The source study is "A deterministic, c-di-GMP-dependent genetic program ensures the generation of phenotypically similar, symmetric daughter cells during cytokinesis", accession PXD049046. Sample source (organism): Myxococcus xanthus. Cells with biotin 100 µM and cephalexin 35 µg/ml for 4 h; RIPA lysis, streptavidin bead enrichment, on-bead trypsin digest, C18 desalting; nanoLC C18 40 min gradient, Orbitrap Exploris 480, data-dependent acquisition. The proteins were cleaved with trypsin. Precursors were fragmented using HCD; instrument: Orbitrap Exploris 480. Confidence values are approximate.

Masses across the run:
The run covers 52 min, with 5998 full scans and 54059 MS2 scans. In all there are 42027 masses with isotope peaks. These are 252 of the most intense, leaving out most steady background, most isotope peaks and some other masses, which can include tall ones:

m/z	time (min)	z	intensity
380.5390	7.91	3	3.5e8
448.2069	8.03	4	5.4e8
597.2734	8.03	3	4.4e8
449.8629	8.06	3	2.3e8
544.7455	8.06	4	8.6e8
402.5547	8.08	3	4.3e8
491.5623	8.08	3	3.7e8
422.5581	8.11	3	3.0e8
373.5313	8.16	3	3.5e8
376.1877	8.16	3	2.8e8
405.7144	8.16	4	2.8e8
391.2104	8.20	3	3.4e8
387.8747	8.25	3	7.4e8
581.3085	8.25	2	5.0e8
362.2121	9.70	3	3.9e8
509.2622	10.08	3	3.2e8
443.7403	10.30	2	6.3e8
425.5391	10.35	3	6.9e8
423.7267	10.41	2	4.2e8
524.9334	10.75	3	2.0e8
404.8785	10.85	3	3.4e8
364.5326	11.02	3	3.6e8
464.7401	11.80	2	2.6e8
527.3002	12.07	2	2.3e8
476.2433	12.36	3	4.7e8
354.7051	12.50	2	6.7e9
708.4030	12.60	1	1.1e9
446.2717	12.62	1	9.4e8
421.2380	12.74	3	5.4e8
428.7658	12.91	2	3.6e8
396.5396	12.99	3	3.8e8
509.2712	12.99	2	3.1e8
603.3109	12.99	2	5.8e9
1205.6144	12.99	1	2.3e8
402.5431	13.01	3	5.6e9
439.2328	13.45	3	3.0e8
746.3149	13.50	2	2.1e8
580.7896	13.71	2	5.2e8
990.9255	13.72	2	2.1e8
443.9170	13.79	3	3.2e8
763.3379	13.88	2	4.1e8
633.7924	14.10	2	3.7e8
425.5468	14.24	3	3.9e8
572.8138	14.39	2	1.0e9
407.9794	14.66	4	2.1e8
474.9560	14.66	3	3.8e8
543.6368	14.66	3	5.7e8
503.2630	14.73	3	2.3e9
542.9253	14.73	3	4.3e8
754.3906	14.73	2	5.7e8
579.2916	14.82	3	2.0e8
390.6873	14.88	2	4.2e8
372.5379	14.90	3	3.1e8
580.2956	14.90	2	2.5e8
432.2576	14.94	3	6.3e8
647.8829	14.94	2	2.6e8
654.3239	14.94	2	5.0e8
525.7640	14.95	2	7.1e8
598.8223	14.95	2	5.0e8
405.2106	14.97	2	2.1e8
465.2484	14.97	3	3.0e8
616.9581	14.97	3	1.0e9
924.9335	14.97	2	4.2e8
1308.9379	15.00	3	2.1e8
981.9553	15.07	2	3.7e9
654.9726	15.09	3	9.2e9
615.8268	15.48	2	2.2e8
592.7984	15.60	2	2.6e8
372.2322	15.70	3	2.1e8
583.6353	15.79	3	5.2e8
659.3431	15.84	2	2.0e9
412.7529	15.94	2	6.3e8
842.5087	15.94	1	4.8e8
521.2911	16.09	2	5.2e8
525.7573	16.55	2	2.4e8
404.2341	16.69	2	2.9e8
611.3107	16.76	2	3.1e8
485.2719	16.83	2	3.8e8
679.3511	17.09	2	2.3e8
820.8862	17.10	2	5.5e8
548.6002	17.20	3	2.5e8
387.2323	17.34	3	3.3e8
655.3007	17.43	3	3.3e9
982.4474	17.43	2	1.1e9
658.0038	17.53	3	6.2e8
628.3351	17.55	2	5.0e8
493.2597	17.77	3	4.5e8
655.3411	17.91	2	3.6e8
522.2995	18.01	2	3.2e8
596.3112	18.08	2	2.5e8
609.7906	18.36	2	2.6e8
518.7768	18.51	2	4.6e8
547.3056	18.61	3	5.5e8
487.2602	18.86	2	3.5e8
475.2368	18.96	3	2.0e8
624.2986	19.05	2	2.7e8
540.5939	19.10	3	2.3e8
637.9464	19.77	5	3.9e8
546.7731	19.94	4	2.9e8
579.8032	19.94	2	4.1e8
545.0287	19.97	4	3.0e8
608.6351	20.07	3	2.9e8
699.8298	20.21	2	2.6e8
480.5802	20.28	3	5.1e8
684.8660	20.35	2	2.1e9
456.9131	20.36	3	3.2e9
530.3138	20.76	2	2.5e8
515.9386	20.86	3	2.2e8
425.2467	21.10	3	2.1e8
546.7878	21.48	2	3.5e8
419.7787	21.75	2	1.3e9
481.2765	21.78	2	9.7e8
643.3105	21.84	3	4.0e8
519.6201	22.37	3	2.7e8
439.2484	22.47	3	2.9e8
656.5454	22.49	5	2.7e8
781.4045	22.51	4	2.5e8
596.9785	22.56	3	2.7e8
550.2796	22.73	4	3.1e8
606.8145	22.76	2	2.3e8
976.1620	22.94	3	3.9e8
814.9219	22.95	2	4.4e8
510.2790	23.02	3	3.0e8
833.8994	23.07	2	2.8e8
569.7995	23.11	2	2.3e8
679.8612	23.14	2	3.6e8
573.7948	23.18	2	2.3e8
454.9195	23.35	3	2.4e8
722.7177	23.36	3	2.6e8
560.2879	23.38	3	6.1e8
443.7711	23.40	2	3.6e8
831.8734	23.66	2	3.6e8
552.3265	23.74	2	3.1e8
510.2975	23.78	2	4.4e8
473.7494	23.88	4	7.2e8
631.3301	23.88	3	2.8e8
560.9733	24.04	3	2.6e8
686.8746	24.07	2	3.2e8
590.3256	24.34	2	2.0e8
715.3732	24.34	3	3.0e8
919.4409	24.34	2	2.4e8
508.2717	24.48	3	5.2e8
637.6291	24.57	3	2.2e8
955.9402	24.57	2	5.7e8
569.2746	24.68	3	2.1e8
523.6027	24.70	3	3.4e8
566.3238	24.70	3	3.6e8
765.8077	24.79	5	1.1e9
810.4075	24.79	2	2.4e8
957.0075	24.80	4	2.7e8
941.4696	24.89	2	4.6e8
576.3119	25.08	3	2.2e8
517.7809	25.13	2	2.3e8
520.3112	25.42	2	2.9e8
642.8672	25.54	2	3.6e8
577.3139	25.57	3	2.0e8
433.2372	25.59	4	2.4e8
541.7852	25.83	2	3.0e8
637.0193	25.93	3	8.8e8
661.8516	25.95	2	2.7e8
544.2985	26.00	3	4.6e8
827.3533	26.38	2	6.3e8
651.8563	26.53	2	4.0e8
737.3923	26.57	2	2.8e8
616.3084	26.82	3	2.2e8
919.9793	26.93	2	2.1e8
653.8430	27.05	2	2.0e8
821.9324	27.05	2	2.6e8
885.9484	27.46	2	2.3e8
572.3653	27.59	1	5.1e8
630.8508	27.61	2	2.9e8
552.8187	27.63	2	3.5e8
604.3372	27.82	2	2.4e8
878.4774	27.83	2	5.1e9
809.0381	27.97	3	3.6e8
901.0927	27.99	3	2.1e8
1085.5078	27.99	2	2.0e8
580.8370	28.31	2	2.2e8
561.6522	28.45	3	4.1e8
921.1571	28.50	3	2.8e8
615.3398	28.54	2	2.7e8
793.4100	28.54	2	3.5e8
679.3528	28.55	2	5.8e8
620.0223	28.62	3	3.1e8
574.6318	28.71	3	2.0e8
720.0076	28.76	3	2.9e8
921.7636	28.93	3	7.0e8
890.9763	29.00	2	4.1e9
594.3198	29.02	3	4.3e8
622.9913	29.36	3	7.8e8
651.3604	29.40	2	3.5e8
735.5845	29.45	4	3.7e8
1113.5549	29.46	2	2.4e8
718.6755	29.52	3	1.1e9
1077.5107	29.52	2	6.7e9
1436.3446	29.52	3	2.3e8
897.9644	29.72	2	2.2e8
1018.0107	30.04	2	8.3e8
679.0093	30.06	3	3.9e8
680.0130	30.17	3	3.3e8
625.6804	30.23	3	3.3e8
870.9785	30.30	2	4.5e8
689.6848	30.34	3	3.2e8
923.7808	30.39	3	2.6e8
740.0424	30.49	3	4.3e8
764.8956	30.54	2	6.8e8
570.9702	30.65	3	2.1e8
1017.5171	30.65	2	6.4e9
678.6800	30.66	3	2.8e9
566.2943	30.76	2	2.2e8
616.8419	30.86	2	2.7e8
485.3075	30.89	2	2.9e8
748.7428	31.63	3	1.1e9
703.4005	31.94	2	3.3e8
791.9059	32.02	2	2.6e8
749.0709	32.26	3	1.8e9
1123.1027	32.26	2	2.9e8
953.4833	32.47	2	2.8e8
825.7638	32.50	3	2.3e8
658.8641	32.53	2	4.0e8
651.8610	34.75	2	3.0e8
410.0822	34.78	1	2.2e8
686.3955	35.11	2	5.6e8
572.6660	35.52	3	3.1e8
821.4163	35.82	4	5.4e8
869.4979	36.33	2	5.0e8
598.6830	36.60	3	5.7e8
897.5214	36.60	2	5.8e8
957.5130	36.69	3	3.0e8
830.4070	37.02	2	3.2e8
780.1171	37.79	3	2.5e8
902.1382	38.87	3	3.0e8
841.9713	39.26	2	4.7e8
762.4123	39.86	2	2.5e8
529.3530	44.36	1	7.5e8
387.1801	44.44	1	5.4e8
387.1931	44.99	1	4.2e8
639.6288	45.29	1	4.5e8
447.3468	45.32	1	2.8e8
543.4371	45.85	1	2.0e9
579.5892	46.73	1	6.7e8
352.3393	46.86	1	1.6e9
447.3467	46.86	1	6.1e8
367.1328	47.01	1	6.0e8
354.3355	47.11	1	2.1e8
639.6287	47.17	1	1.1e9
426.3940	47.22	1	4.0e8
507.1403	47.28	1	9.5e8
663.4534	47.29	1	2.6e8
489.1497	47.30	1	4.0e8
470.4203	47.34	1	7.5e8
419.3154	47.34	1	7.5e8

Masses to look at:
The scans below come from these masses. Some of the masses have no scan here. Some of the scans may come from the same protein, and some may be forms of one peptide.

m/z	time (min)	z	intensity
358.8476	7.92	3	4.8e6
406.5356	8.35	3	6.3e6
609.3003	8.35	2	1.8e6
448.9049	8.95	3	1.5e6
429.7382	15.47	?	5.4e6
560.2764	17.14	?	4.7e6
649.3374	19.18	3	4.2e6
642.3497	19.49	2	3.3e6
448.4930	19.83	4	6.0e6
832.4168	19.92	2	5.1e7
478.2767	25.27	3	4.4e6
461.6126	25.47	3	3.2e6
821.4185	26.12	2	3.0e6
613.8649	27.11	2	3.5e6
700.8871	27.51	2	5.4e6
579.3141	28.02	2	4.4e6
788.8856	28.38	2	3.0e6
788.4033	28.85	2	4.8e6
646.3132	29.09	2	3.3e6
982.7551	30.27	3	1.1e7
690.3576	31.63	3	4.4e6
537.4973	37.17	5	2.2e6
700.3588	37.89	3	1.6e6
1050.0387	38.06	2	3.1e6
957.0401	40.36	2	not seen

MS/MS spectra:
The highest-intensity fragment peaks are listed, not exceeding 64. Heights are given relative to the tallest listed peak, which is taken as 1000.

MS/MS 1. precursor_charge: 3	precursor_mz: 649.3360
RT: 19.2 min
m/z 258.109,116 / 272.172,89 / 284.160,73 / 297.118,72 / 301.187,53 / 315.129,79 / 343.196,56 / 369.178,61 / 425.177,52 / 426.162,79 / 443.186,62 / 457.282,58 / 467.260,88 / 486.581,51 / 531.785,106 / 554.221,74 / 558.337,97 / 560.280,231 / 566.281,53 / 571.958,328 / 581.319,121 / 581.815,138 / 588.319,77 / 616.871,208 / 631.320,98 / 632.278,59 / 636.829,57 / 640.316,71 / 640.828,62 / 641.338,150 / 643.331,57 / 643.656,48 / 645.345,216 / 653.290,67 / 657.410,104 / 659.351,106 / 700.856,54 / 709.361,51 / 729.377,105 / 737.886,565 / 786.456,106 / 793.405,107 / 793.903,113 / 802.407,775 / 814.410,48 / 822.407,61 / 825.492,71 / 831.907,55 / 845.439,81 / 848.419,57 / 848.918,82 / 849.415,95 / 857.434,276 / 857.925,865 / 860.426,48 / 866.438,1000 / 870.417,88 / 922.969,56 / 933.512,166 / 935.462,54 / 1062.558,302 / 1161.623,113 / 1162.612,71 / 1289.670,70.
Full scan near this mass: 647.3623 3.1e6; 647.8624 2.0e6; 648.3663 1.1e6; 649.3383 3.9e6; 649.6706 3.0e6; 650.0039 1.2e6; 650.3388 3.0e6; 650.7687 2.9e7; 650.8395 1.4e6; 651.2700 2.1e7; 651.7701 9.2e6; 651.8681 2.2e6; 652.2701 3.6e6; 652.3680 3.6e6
Best match: TLQEGQQVEFEVTRGPK, secure
Marked peaks: y15 2+ at 866.438 | y15-NH3 2+ at 857.925 | y14 2+ at 802.407 | y13 2+ at 737.886 | y9 at 1062.558 | y15-H2O 2+ at 857.434 | y11 2+ at 645.345 | y8 at 933.512 | y10 2+ 13C at 581.815 | y10 2+ at 581.319 | internal QE at 258.109 | y14-NH3 2+ at 793.903 | y10 at 1161.623 | y14-H2O 2+ at 793.405 | y9 2+ at 531.785 | y7 at 786.456 | y13-NH3 2+ at 729.377 | y6 at 657.410 | y5 at 558.337 | y8 2+ at 467.260 | internal QEG at 315.129 | y3-NH3 at 284.160 | internal QEG-H2O at 297.118 | y11 at 1289.670 | internal QEGQ at 443.186 | y4 at 457.282 | parent-H2O 3+ at 643.331 | y11-NH3 2+ at 636.829 | y16 2+ at 922.969 | b3 at 343.196 | y12-NH3 2+ at 700.856 | y3 at 301.187 | b14-H2O 2+ at 814.410 | parent-NH3 3+ at 643.656

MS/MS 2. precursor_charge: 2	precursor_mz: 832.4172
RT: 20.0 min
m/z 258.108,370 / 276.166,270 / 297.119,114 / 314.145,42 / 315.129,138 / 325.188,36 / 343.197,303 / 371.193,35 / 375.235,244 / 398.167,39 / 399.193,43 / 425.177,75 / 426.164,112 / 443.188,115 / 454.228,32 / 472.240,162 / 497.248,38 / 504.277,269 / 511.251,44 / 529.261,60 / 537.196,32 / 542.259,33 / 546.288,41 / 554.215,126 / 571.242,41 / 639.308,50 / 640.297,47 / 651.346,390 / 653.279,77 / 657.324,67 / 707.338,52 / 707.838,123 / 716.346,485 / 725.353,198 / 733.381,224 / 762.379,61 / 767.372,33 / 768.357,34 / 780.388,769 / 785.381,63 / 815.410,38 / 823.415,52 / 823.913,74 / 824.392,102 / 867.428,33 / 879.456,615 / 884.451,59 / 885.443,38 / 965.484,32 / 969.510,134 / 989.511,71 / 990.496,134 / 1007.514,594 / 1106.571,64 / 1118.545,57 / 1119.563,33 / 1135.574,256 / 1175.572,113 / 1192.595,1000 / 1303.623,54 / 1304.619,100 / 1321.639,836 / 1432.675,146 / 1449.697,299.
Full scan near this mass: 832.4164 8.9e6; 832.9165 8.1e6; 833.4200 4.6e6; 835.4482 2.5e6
Compared with scan 1, the neutral mass is about 282.17 Da lighter. Recurring here: scan 1's b3. Shifted by that mass: that scan's y5 to 276.166 (y2 here), y6 to 375.235 (y3 here), y7 to 504.277 (y4 here), y8 to 651.346 (y5 here), y9 to 780.388 (y6 here).
Best match: TLQEGQQVEFEVTR, secure
Marked peaks: y10 at 1192.595 | y11 at 1321.639 | y6 at 780.388 | y7 at 879.456 | y8 at 1007.514 | y12-H2O 2+ at 716.346 | y5 at 651.346 | internal QE at 258.108 | b3 at 343.197 | y12 at 1449.697 | y2 at 276.166 | y4 at 504.277 | y9 at 1135.574 | y3 at 375.235 | y12 2+ at 725.353 | b4 at 472.240 | y12-NH3 at 1432.675 | internal QEG at 315.129 | y8-NH3 at 990.496 | internal QEGQ at 443.188 | internal QEG-H2O at 297.119 | y10-NH3 at 1175.572 | y11-NH3 at 1304.619 | parent-H2O 2+ 13C at 823.913 | y8-H2O at 989.511 | b6 at 657.324 | b7 at 785.381 | y6-H2O at 762.379 | b5 at 529.261 | b8 at 884.451 | y9-NH3 at 1118.545 | y11-H2O at 1303.623 | parent-H2O 2+ at 823.415 | b6-H2O at 639.308 | b6-NH3 at 640.297 | b5-H2O at 511.251 | internal GQQ at 314.145 | b3-H2O at 325.188 | internal LQE at 371.193 | b7-NH3 at 768.357 | b8-NH3 at 867.428 | b7-H2O at 767.372 | b4-H2O at 454.228

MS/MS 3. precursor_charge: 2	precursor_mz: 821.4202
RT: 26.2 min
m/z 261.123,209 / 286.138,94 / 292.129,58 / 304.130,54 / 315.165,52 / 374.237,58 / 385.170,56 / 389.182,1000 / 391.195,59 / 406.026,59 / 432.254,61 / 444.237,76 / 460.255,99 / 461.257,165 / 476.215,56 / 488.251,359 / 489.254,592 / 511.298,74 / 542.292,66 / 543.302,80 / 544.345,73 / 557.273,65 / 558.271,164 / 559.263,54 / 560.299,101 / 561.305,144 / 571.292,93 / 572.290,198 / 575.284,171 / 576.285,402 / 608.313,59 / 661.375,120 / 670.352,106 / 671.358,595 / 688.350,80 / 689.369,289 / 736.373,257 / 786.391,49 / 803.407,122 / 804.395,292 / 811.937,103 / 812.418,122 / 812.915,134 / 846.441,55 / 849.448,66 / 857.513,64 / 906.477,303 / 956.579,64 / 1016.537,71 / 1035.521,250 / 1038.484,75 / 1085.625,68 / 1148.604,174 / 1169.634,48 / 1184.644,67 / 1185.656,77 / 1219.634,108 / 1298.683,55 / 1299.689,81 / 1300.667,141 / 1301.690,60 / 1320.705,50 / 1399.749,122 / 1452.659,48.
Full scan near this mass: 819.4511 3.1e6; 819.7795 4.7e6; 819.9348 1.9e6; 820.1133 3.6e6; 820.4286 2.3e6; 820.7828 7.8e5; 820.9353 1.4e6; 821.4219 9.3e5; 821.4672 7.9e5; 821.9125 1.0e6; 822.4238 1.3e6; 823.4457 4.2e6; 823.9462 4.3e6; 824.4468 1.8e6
Best match: YSATALEGLGAAYAGAR, probable
Marked peaks: y10 at 906.477 | y8 at 736.373 | y11 at 1035.521 | y12 at 1148.604 | y13 at 1219.634 | y9 at 849.448 | y6 at 608.313 | b5-H2O at 476.215 | b3-H2O at 304.130
Probably co-isolated: VDAVEDKTSSENVEVEALGINLK, charge 3, m/z 820.42; its peaks: b3 at 286.138 | y3 at 374.237 | y5 at 544.345 | y8 at 857.513 | y9 at 956.579 | y10 at 1085.625

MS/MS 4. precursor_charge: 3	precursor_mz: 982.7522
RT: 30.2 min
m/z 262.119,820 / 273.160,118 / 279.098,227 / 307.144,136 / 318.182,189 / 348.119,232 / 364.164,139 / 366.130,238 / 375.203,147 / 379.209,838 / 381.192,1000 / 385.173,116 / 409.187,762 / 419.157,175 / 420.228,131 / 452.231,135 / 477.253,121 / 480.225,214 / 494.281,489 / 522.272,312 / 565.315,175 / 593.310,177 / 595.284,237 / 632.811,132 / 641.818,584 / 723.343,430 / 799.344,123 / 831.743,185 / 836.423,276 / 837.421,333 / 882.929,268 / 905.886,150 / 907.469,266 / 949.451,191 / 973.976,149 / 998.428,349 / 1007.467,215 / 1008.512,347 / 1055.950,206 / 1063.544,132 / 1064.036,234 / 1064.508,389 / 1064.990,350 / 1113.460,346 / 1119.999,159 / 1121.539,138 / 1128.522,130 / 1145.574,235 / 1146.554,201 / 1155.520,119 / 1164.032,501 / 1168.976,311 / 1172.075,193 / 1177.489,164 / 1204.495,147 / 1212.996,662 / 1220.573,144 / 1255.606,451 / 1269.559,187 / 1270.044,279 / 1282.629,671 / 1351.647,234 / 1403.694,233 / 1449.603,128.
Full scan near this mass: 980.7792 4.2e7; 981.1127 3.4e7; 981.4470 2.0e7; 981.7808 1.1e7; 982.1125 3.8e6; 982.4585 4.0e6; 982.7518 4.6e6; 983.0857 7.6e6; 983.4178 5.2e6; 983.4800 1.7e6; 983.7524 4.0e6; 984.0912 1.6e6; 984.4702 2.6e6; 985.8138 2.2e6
Best match: GFGFIAQDNGEDVFC[Trioxidation]HHTAINMDGFR, outside chance
Marked peaks: a4 at 381.192 | y3 at 379.209 | b3 at 262.119 | b4 at 409.187 | y21 2+ at 1212.996 | y19 2+ at 1113.460 | b5 at 522.272 | y20-NH3 2+ at 1168.976 | b10 at 1007.467 | y18 2+ at 1055.950 | internal GFI at 318.182 | y22 2+ at 1269.559 | b6 at 593.310 | a6 at 565.315 | y20 2+ at 1177.489 | y15 2+ at 905.886 | y21-NH3 2+ at 1204.495 | y12 at 1449.603

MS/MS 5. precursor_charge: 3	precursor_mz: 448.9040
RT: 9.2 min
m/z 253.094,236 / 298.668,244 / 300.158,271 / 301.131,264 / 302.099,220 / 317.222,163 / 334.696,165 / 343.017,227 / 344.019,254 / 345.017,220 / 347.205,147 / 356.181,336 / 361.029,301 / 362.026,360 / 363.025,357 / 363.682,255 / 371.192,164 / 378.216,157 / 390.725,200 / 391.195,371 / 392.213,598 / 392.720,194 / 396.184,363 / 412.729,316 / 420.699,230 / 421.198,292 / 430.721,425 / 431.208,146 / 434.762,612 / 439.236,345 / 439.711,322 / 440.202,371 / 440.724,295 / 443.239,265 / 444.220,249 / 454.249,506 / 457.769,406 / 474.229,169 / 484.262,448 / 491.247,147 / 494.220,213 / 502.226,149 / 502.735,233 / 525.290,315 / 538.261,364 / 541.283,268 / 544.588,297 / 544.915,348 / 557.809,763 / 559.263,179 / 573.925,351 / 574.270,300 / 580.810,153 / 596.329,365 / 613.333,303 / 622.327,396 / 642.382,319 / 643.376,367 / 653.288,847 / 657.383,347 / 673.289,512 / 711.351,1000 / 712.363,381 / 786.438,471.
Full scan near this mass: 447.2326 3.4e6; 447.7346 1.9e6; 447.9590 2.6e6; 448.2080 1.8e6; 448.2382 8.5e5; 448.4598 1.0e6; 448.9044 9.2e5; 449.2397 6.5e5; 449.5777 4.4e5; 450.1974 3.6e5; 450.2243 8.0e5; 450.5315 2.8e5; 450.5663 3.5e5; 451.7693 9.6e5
Best match: TEAEKESGPVAVK, probable
Marked peaks: y11 2+ at 557.809 | y8 at 786.438 | y9 2+ at 457.769 | y12 2+ at 622.327 | y7 at 657.383 | y12-H2O 2+ at 613.333 | b5 at 559.263 | y3 at 317.222

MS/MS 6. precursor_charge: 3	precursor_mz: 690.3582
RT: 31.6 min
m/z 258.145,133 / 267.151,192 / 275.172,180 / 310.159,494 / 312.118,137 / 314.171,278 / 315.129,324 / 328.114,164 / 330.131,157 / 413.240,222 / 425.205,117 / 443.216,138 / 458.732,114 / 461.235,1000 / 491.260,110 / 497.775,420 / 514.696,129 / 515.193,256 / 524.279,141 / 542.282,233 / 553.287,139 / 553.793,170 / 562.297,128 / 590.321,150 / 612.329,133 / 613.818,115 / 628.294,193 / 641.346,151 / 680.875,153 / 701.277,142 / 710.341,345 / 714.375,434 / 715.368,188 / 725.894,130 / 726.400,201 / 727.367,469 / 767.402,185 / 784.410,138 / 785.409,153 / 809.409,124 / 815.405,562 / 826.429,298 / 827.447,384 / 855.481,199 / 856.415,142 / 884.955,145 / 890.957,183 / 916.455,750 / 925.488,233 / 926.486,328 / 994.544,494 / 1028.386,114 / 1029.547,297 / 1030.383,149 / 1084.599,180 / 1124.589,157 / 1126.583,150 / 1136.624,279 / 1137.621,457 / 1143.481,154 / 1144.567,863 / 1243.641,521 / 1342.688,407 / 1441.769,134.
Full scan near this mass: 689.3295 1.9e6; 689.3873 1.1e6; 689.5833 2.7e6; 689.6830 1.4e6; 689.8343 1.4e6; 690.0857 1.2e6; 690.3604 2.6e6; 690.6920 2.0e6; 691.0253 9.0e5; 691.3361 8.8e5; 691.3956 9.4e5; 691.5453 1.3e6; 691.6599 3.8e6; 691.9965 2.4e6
Best match: GQEAELVVVDLTK[Biotin]GEQK, probable
Marked peaks: y4 at 461.235 | y8 at 1144.567 | y6 at 916.455 | y5 at 815.405 | y9 at 1243.641 | b7 at 727.367 | y10 at 1342.688 | b7-NH3 at 710.341 | b3 at 315.129 | b8 at 826.429 | y7 at 1029.547 | internal AEL at 314.171 | b9 at 925.488 | internal AELV at 413.240 | b6 at 628.294 | y2 at 275.172 | internal EAE at 330.131 | internal EAEL at 443.216 | internal EAE-H2O at 312.118 | y11 at 1441.769 | y2-NH3 at 258.145 | b8-NH3 at 809.409 | y6 2+ at 458.732

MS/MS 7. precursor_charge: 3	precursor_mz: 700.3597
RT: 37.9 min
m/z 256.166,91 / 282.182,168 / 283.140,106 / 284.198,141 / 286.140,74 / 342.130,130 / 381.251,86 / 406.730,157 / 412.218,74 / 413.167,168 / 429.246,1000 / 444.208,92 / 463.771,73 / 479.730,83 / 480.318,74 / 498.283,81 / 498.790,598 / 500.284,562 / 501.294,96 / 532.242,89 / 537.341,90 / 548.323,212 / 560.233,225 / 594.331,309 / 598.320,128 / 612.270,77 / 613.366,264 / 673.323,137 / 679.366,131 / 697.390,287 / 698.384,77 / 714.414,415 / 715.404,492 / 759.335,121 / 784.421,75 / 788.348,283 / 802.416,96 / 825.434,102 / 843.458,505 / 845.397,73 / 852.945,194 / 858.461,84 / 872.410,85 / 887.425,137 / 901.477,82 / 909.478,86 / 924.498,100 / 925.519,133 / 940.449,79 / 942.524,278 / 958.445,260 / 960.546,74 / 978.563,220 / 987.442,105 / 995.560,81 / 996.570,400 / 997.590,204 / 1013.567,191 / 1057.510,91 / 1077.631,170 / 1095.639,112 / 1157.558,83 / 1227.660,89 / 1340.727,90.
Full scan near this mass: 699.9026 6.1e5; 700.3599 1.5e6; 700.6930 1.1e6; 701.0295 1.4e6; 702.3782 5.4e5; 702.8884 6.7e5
Best match: AQPDEAFIDVAVETLAPNAK, secure
Marked peaks: y4 at 429.246 | y5 at 500.284 | y8 at 843.458 | y7 at 714.414 | y7-NH3 at 697.390 | y9 at 942.524 | y6 at 613.366 | internal PDEAF at 560.233 | y10 at 1013.567 | internal PDEA at 413.167 | internal LAP at 282.182 | internal PDEAFI at 673.323 | internal PDE at 342.130 | b7 at 759.335 | internal APN at 283.140 | b9 at 987.442 | y8-H2O at 825.434 | y13 at 1340.727 | y12 at 1227.660 | b8 at 872.410 | b11 at 1157.558 | y10-H2O 2+ at 498.283 | y10-H2O at 995.560 | b6 at 612.270 | y4-NH3 at 412.218 | internal DVA at 286.140

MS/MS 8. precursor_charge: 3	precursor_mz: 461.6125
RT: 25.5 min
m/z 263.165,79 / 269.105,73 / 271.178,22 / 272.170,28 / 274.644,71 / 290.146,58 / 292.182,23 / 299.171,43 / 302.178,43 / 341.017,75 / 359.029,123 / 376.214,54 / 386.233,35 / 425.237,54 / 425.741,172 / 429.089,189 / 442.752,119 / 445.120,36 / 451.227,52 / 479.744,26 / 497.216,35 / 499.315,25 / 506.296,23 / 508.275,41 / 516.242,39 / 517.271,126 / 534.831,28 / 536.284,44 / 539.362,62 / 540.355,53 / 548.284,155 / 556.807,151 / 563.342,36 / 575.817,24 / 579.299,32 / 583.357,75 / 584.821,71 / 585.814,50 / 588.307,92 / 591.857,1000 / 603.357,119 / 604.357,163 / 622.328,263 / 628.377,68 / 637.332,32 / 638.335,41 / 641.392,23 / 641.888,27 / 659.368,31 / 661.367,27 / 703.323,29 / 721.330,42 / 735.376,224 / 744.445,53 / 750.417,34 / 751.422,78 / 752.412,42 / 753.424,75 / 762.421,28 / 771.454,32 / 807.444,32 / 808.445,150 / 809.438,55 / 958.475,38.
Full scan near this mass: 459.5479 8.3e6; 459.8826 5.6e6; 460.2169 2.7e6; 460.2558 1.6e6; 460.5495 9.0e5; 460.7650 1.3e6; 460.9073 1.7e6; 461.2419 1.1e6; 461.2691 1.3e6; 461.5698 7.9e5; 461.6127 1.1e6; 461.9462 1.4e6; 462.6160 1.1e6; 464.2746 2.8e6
Best match: TVGGALLGAAGALRR, probable
Marked peaks: y13 2+ at 591.857 | internal GGAL at 299.171 | y12 2+ at 563.342 | y8 2+ at 386.233 | y8 at 771.454 | y11 2+ at 534.831 | y10 2+ at 499.315 | y14 2+ at 641.392

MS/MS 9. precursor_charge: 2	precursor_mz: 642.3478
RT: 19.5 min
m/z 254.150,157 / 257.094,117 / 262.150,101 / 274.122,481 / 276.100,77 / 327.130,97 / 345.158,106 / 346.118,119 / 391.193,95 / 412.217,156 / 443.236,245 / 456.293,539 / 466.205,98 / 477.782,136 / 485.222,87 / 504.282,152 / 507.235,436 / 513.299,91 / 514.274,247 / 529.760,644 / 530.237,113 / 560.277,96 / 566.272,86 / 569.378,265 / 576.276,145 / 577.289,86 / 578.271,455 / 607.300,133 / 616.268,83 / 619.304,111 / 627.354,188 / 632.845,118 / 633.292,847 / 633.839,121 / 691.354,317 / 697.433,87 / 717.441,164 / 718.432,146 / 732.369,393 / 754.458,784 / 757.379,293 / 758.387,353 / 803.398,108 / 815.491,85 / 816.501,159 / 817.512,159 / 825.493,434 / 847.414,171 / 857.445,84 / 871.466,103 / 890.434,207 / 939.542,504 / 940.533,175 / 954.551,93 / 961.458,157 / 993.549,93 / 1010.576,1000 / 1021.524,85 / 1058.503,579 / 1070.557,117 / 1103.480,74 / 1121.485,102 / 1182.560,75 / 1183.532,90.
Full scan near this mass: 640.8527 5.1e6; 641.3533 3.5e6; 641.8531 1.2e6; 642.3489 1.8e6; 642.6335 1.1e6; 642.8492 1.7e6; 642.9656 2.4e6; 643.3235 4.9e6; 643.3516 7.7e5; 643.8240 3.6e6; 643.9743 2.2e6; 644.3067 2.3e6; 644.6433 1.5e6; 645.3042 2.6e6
Best match: LC[Carbamidomethyl]ANAGQLPLAR, secure
Marked peaks: y10 at 1010.576 | y7 at 754.458 | y4 at 456.293 | y9 at 939.542 | b2 at 274.122 | y8 at 825.493 | y5 at 569.378 | parent-NH3 2+ at 633.839 | internal C[Carbamidomethyl]AN at 346.118 | b5 at 530.237 | b3 at 345.158 | y10-NH3 at 993.549 | y6 at 697.433 | y11-NH3 2+ at 577.289 | b10-NH3 at 1021.524

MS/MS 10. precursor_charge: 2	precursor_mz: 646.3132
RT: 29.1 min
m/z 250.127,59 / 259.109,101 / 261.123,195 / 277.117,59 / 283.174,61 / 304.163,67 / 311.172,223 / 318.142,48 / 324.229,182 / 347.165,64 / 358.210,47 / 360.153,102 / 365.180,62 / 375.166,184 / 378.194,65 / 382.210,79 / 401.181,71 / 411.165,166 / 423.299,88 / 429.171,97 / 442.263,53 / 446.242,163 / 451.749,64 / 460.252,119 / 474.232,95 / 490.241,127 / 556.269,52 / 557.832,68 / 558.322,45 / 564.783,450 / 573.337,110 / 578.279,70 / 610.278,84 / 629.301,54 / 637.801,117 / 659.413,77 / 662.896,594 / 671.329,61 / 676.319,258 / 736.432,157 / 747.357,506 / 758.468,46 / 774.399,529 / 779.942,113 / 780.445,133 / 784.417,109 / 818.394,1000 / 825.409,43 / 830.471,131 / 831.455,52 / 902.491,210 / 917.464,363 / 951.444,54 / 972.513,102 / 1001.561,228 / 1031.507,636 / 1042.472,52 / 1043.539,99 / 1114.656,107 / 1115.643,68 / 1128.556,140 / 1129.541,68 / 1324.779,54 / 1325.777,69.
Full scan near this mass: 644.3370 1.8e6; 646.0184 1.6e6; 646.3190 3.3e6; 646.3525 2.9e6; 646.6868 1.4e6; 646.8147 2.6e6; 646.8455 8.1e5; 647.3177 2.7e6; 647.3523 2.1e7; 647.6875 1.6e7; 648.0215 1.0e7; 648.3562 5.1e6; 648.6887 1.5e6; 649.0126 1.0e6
Best match: YPNVAAWWER, secure
Marked peaks: y6 at 818.394 | y8 at 1031.507 | y5 at 747.357 | y9 2+ at 564.783 | y7 at 917.464 | y4 at 676.319 | internal PNV at 311.172 | b2 at 261.123 | b3 at 375.166 | a4 at 446.242 | y9 at 1128.556 | y3 at 490.241 | parent-NH3 2+ at 637.801 | b4 at 474.232 | internal PNVA at 382.210 | y2 at 304.163 | y5-H2O 2+ at 365.180 | y9-NH3 2+ at 556.269
Probably co-isolated: EFTSFPLIVKPVAEGSSK, charge 3, m/z 646.02; its peaks: b2 at 277.117 | y6 at 578.279 | y8 at 774.399 | y9 at 902.491 | y10 at 1001.561 | y13 at 1324.779

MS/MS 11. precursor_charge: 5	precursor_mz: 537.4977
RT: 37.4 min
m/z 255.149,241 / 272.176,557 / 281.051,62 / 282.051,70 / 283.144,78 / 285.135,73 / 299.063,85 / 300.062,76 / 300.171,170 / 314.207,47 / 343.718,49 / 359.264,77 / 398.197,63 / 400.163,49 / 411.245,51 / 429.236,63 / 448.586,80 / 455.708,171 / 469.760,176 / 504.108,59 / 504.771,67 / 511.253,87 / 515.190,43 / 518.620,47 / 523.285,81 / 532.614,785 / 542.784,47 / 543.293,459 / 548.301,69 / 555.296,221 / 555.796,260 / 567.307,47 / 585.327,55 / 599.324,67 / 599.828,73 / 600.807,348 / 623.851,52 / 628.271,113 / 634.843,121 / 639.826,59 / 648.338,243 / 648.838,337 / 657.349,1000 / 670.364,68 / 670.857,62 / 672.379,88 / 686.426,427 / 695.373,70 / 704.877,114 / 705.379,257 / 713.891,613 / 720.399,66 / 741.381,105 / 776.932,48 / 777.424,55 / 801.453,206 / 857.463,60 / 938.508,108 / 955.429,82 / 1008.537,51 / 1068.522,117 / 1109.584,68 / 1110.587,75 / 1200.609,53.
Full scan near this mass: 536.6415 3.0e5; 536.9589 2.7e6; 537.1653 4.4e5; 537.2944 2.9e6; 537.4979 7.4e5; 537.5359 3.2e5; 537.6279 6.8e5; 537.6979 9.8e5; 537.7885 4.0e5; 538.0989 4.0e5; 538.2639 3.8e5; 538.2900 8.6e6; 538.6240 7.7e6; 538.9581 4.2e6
Best match: unknown
Some peaks fit a peptide that may have been co-isolated: WLLDFHDPMVLVK, charge 3, m/z 538.29; its peaks: b2 at 300.171 | y3 at 359.264 | y6 at 686.426 | y7 at 801.453 | y8 at 938.508 | y10 at 1200.609

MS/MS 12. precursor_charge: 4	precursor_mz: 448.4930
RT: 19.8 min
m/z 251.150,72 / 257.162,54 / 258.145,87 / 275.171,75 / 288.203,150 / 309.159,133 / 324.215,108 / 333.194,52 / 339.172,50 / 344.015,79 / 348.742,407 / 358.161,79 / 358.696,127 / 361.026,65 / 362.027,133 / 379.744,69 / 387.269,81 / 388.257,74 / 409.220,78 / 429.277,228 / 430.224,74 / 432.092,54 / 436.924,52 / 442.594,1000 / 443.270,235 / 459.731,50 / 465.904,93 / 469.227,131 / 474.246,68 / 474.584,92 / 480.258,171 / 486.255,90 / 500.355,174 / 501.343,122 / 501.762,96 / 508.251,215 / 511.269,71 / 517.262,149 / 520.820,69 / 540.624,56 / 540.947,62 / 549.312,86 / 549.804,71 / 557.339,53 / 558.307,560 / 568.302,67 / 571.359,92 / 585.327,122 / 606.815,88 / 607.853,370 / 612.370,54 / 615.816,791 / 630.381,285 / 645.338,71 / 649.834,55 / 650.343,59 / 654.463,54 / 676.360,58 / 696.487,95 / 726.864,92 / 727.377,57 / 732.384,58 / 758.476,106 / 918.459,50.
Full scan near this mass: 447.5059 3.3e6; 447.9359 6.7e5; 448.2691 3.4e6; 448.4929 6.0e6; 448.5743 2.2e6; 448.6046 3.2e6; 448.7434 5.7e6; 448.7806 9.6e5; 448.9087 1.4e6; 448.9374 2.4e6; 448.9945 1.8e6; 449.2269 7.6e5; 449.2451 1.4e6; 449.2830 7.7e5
Best match: KLPGPSLT[Dehydrated]PSDVHAYAR, outside chance; else KLPGPS[Dehydrated]LTPSDVHAYAR, outside chance
The fragments leave the site open.
Marked peaks (first sequence): y9 2+ at 508.251 | y4 at 480.258 | y15 3+ at 517.262 | y5 2+ at 309.159 | y6 2+ at 358.696 | y13 3+ at 465.904 | y14 2+ at 726.864 | y3 at 409.220 | y12 2+ at 649.834 | y8 2+ at 459.731 | y9 3+ at 339.172 | y8 at 918.459

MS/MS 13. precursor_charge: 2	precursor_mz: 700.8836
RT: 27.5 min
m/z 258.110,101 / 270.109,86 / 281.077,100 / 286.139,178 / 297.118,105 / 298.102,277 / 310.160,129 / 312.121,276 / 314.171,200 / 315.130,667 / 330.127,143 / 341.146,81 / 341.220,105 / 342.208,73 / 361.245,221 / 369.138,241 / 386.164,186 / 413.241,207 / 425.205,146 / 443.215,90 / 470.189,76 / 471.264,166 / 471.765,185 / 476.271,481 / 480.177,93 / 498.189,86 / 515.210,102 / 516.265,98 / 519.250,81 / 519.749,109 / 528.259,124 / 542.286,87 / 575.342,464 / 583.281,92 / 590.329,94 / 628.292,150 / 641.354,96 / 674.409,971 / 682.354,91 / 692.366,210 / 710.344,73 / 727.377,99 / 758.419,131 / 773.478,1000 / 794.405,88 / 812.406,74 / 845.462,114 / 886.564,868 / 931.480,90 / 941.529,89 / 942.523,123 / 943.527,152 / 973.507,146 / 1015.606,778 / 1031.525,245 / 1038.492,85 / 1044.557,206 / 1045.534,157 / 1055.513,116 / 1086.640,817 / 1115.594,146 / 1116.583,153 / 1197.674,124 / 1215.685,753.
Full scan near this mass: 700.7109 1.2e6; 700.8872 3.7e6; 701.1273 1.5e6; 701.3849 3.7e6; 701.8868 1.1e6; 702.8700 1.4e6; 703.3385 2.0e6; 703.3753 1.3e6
Relative to scan 6, this peptide measures about 668.30 Da lighter. Recurring here: that scan's b3 and b6. Shifted by that mass: scan 6's y7 to 361.245 (y3 here), y8 to 476.271 (y4 here), y9 to 575.342 (y5 here), y11 to 773.478 (y7 here).
Best match: GQEAELVVVDLTK, secure
Marked peaks: y7 at 773.478 | y6 at 674.409 | y8 at 886.564 | y10 at 1086.640 | y9 at 1015.606 | y11 at 1215.685 | b3 at 315.130 | y4 at 476.271 | y5 at 575.342 | b3-NH3 at 298.102 | internal EAE-H2O at 312.121 | b4-NH3 at 369.138 | y3 at 361.245 | parent-NH3 2+ at 692.366 | internal AELV at 413.241 | internal AEL at 314.171 | b4 at 386.164 | b6 at 628.292 | internal EAE at 330.127 | y11-H2O at 1197.674 | b3-H2O at 297.118 | b5 at 515.210 | internal QE at 258.110 | internal EAEL at 443.215

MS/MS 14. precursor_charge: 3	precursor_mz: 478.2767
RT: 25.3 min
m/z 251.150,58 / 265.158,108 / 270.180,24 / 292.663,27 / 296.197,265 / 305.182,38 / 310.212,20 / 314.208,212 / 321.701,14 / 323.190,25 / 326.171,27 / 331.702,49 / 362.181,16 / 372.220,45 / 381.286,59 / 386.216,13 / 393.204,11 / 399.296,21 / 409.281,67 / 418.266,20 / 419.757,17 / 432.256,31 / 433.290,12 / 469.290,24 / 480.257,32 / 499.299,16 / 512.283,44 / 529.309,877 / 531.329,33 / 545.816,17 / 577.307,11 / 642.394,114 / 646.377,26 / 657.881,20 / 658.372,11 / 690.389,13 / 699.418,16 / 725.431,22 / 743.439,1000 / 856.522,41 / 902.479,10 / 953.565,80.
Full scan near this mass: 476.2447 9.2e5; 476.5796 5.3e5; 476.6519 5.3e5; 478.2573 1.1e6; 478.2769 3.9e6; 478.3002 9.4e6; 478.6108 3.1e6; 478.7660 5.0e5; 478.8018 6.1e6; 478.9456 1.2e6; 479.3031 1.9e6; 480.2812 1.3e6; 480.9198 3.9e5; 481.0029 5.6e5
Best match: TQIHPLPDLLGTK, secure
Marked peaks: y7 at 743.439 | y9 at 953.565 | y7 2+ at 372.220 | y8 at 856.522 | y3 at 305.182 | b4 at 480.257 | b3-NH3 at 326.171 | y6 at 646.377 | y12-NH3 2+ at 657.881 | y4 at 418.266 | y8-H2O 2+ at 419.757 | y10 2+ at 545.816 | b6 at 690.389 | b5 at 577.307 | b8 at 902.479
Probably co-isolated: VITIPGLSR, charge 2, m/z 478.30; its peaks: b3 at 314.208 | y4 at 432.256 | y5 at 529.309 | y6 at 642.394

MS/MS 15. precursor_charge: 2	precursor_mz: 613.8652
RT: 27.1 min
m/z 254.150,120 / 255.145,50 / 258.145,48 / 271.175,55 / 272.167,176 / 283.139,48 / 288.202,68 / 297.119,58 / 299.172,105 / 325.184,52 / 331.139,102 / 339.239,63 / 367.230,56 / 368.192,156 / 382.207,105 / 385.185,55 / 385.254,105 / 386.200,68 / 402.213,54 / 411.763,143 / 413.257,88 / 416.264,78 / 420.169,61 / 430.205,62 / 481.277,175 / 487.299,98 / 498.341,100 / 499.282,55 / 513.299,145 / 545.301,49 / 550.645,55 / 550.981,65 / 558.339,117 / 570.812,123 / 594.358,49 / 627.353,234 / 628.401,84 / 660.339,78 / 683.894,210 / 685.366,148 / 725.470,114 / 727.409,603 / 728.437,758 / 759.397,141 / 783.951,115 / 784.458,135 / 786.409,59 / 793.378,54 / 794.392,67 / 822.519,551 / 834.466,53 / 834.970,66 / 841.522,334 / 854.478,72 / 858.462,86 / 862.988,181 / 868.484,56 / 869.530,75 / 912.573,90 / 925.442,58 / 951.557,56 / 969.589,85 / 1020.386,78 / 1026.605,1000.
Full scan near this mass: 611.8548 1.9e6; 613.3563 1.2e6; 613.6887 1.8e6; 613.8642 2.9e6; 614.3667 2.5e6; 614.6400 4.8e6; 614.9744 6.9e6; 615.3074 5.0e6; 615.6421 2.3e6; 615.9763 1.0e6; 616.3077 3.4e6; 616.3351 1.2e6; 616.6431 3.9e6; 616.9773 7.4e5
Best match: TVGGALLGAAGALR, secure
Marked peaks: y12 at 1026.605 | y8 at 728.437 | y9 at 841.522 | b6-H2O at 481.277 | b5-H2O at 368.192 | y6 at 558.339 | internal GGAL at 299.172 | y5 at 487.299 | y10 at 912.573 | y11 at 969.589 | y4 at 416.264 | b5 at 386.200 | y2 at 288.202 | b11 at 868.484 | b6 at 499.282 | y2-NH3 at 271.175 | b7-H2O at 594.358 | b3 at 258.145
Probably co-isolated: MKC[Carbamidomethyl]PMNEEPLNLIPR, charge 3, m/z 614.64; its peaks: y3 at 385.254 | y4 at 498.341 | y6 at 725.470 | y7 at 822.519 | y8 at 951.557

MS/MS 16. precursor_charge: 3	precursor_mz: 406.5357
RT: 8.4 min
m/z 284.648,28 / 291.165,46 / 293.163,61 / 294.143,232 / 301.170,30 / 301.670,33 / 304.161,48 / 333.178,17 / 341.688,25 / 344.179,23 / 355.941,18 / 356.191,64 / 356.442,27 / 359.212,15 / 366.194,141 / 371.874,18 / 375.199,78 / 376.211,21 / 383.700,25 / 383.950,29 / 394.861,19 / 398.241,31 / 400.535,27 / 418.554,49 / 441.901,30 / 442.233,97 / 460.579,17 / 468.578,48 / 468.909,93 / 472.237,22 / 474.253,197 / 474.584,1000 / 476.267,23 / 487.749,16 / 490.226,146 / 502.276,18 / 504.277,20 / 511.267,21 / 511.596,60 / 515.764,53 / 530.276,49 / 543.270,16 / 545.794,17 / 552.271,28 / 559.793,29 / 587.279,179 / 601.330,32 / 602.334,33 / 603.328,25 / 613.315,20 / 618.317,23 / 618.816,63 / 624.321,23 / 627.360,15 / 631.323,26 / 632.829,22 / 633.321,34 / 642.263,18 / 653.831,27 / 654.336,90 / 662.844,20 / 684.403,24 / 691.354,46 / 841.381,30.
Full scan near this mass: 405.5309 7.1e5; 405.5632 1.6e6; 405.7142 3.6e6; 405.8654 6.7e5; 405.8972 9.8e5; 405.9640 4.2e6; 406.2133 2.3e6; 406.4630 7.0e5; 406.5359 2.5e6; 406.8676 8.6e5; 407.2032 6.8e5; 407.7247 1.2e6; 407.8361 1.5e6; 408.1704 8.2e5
Best match: KVMGGGTPDEAR, probable
Marked peaks: y5 2+ at 294.143 | y5 at 587.279 | y4 at 490.226 | y3 at 375.199 | b6 at 530.276 | y9-H2O at 841.381 | parent-H2O 3+ at 400.535 | b7 at 631.323 | a7 at 603.328 | b7-H2O at 613.315 | b3 at 359.212

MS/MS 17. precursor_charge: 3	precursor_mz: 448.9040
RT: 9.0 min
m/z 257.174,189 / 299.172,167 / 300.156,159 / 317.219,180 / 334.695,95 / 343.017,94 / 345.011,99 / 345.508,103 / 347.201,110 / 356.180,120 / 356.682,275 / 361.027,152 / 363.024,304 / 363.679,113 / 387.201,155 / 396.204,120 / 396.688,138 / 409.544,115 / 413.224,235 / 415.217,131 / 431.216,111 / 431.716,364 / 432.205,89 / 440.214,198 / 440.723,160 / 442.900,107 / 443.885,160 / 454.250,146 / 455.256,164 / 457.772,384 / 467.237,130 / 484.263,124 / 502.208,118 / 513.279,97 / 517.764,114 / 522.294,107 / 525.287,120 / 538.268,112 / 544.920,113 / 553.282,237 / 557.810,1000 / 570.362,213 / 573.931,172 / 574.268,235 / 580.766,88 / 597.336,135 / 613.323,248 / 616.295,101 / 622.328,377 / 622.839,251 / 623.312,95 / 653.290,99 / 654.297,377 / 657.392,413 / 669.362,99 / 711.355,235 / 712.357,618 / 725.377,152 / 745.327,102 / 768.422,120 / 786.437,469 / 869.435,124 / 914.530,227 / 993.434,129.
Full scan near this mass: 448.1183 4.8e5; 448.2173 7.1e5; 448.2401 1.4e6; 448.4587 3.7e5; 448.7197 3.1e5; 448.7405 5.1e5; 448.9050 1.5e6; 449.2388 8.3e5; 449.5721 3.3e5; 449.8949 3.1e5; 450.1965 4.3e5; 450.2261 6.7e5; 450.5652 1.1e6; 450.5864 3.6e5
Same precursor as scan 5 and at about the same time. The peaks in common include scan 5's y3, y7, y8, y9 2+, y11 2+ and y12 2+.
Best match: TEAEKESGPVAVK, secure
Marked peaks: y11 2+ at 557.810 | y8 at 786.437 | y7 at 657.392 | y9 2+ at 457.772 | y12 2+ at 622.328 | y12-H2O 2+ at 613.323 | y9 at 914.530 | y6 at 570.362 | y5 2+ at 257.174 | y3 at 317.219 | y8-H2O at 768.422 | parent-H2O 3+ at 442.900 | y10 2+ at 522.294 | y10-H2O 2+ at 513.279
Probably co-isolated: ALDAAHAAR, charge 2, m/z 448.24; its peaks: b3 at 300.156 | y4 at 454.250 | y5 at 525.287 | y7 at 711.355

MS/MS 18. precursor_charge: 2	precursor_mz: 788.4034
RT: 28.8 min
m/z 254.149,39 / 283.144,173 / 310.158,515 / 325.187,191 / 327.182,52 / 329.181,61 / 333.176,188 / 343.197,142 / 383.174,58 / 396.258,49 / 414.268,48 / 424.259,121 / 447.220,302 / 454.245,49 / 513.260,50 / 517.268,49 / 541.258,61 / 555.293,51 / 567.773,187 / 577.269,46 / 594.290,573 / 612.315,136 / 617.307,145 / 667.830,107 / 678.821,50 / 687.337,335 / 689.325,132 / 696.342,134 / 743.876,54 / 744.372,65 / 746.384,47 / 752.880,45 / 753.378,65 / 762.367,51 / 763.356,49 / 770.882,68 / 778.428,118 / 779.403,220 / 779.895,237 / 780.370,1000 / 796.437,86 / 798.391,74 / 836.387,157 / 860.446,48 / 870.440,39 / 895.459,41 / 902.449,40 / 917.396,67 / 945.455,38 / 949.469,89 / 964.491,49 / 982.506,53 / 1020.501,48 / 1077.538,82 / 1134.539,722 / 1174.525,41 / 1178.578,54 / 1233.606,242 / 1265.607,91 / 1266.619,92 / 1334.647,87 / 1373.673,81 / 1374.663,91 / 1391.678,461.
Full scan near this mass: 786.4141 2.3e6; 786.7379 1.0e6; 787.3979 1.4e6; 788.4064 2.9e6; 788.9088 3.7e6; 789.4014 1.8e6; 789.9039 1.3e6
Best match: AIGTVK[Biotin]WFNDAK, probable
Marked peaks: y6 at 780.370 | y7 at 1134.539 | y5 at 594.290 | y10 at 1391.678 | y10-H2O 2+ at 687.337 | y4 at 447.220 | y8 at 1233.606 | parent-NH3 2+ at 779.895 | parent-H2O 2+ at 779.403 | b4-H2O at 325.187 | y3 at 333.176 | y7 2+ at 567.773 | y8 2+ at 617.307 | b4 at 343.197 | internal GTVK[Biotin] at 612.315 | y10 2+ at 696.342 | b5-H2O at 424.259 | b6-H2O at 778.428 | y9 2+ at 667.830 | y9 at 1334.647 | b6 at 796.437 | y10-H2O at 1373.673 | y11 2+ 13C at 753.378 | y11-NH3 2+ at 744.372 | internal K[Biotin]W at 541.258 | y11-H2O 2+ at 743.876 | internal TVK[Biotin] at 555.293 | internal K[Biotin]W-CO at 513.260 | internal VK[Biotin] at 454.245 | y11 2+ at 752.880

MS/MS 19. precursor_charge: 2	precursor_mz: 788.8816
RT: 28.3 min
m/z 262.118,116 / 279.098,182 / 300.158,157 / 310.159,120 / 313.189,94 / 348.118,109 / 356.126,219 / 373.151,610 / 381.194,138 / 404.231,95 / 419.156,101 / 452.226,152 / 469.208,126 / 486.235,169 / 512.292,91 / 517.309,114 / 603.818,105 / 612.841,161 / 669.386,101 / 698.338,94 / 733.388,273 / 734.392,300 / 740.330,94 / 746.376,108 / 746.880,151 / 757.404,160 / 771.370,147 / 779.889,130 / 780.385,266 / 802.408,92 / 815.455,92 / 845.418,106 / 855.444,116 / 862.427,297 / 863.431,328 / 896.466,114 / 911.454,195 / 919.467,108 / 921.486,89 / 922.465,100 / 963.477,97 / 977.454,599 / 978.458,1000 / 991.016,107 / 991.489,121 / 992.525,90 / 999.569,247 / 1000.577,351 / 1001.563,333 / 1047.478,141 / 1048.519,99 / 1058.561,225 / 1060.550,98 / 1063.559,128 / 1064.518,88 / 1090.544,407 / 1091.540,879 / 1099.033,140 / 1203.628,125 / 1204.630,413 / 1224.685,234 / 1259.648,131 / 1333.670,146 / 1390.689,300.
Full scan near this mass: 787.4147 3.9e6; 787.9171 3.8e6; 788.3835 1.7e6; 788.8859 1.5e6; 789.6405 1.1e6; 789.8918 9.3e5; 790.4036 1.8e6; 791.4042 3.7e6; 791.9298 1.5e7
Best match: WGELLDESESALAR via the M+1 peak, probable
Marked peaks: y9 13C at 978.458 | y10 13C at 1091.540 | b3 at 373.151 | y9 at 977.454 | y11 13C at 1204.630 | y10 at 1090.544 | y8 13C at 863.431 | y7 13C at 734.392 | y8 at 862.427 | y7 at 733.388 | b4 at 486.235 | internal GEL at 300.158 | y11 at 1203.628 | y5 at 517.309

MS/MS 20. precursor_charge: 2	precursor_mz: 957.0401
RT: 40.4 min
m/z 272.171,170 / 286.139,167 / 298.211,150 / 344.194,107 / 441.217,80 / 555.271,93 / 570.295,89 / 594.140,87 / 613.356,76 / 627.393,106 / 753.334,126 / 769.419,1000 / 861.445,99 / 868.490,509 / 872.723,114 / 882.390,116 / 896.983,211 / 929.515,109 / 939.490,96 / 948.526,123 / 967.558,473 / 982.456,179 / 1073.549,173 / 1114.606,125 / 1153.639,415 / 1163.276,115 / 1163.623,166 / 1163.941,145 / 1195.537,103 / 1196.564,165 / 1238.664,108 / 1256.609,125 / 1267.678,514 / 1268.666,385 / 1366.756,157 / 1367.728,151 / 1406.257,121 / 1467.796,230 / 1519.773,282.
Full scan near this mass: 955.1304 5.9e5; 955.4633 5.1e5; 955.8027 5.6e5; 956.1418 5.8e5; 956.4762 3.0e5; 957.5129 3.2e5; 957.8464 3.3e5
Best match: ALLFTVNWVVPESALPR via the M+1 peak, secure
Marked peaks: y7 at 769.419 | y11 at 1267.678 | y8 at 868.490 | y9 at 967.558 | y10 at 1153.639 | y13 at 1467.796 | y2 at 272.171 | y12 at 1366.756 | b3 at 298.211 | b6-H2O at 627.393

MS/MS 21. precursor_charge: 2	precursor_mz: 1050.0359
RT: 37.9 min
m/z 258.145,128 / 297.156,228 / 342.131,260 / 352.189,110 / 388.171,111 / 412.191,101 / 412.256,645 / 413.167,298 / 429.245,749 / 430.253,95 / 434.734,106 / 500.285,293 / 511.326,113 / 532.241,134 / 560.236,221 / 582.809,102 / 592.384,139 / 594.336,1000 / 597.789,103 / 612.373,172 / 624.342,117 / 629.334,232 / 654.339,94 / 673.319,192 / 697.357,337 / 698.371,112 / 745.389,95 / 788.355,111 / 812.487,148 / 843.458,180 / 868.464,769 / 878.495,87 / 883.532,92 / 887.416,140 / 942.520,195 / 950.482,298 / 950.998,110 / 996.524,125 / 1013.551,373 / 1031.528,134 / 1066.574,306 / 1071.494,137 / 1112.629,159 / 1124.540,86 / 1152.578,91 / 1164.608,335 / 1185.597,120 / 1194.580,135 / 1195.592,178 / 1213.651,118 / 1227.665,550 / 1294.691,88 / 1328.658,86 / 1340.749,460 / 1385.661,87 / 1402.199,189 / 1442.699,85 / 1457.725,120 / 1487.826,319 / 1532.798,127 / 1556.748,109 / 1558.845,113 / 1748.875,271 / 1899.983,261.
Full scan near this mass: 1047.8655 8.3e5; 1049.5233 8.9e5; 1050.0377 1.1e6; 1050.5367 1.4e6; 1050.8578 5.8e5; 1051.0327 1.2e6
The same neutral mass as scan 7, in a different charge state and at about the same time. The peaks in common include that scan's y4, y5, y8, y9, y10, y12 and y13.
Best match: AQPDEAFIDVAVETLAPNAK, secure
Marked peaks: y4 at 429.245 | y12 at 1227.665 | y13 at 1340.749 | y10 at 1013.551 | y14 at 1487.826 | internal PDEA at 413.167 | y18 2+ at 950.482 | y5 at 500.285 | y18 at 1899.983 | internal PDE at 342.131 | b3 at 297.156 | internal PDEAF at 560.236 | y9 at 942.520 | internal PDEAFI at 673.319 | y8 at 843.458 | y11 at 1112.629 | y10-NH3 at 996.524 | y15 at 1558.845 | b13 at 1385.661

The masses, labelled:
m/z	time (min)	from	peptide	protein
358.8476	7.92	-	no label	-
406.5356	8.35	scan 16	KVMGGGTPDEAR	glutathione transferase (Q1DCD9)
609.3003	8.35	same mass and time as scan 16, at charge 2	KVMGGGTPDEAR	glutathione transferase (Q1DCD9)
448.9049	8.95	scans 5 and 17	TEAEKESGPVAVK	ImpA N-terminal domain-containing protein (Q1D306)
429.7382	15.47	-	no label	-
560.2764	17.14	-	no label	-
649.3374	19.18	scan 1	TLQEGQQVEFEVTRGPK	cspB
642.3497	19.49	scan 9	LC[Carbamidomethyl]ANAGQLPLAR	ImpA N-terminal domain-containing protein (Q1D306)
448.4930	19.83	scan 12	KLPGPSLT[Dehydrated]PSDVHAYAR (only a guess)	glutathione transferase (Q1DCD9), if the peptide is right
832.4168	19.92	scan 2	TLQEGQQVEFEVTR	cspB
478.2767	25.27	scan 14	TQIHPLPDLLGTK	ImpA N-terminal domain-containing protein (Q1D306)
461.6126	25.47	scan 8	TVGGALLGAAGALRR	ImpA N-terminal domain-containing protein (Q1D306)
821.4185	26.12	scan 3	YSATALEGLGAAYAGAR	ImpA N-terminal domain-containing protein (Q1D306)
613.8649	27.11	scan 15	TVGGALLGAAGALR	ImpA N-terminal domain-containing protein (Q1D306)
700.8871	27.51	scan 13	GQEAELVVVDLTK	glutathione transferase (Q1DCD9)
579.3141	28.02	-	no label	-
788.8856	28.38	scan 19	WGELLDESESALAR via the M+1 peak	ImpA N-terminal domain-containing protein (Q1D306)
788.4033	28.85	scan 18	AIGTVK[Biotin]WFNDAK	cspB
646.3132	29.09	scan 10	YPNVAAWWER	glutathione transferase (Q1DCD9)
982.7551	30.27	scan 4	GFGFIAQDNGEDVFC[Trioxidation]HHTAINMDGFR (only a guess)	cspB, if the peptide is right
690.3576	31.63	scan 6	GQEAELVVVDLTK[Biotin]GEQK	glutathione transferase (Q1DCD9)
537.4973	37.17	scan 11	no label	-
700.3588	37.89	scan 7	AQPDEAFIDVAVETLAPNAK	28 kDa outer membrane protein (Q1CWA7)
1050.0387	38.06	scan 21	AQPDEAFIDVAVETLAPNAK	28 kDa outer membrane protein (Q1CWA7)
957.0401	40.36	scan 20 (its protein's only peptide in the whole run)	ALLFTVNWVVPESALPR via the M+1 peak	Desaturase (Q1D8W0) (rests on one peptide)

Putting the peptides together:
- Scans 1, 2 and 18: 3 peptides of Cold-shock protein (cspB, Q9ZFK8). These scans cover residues 2-13 and 40-56 of its 66 residues. Scan 4 may belong here too.
- Scans 3, 5, 8, 9, 14, 15, 17 and 19: 7 peptides of ImpA N-terminal domain-containing protein (MXAN_4806, Q1D306). These scans cover residues 365-379, 411-423, 433-446, 456-472, 595-606 and 641-653 of its 674 residues.
- Scans 6, 10, 13 and 16: 4 peptides of glutathione transferase (MXAN_1427, Q1DCD9). These scans cover residues 23-39, 119-130 and 186-195 of its 208 residues. Scan 12 may belong here too.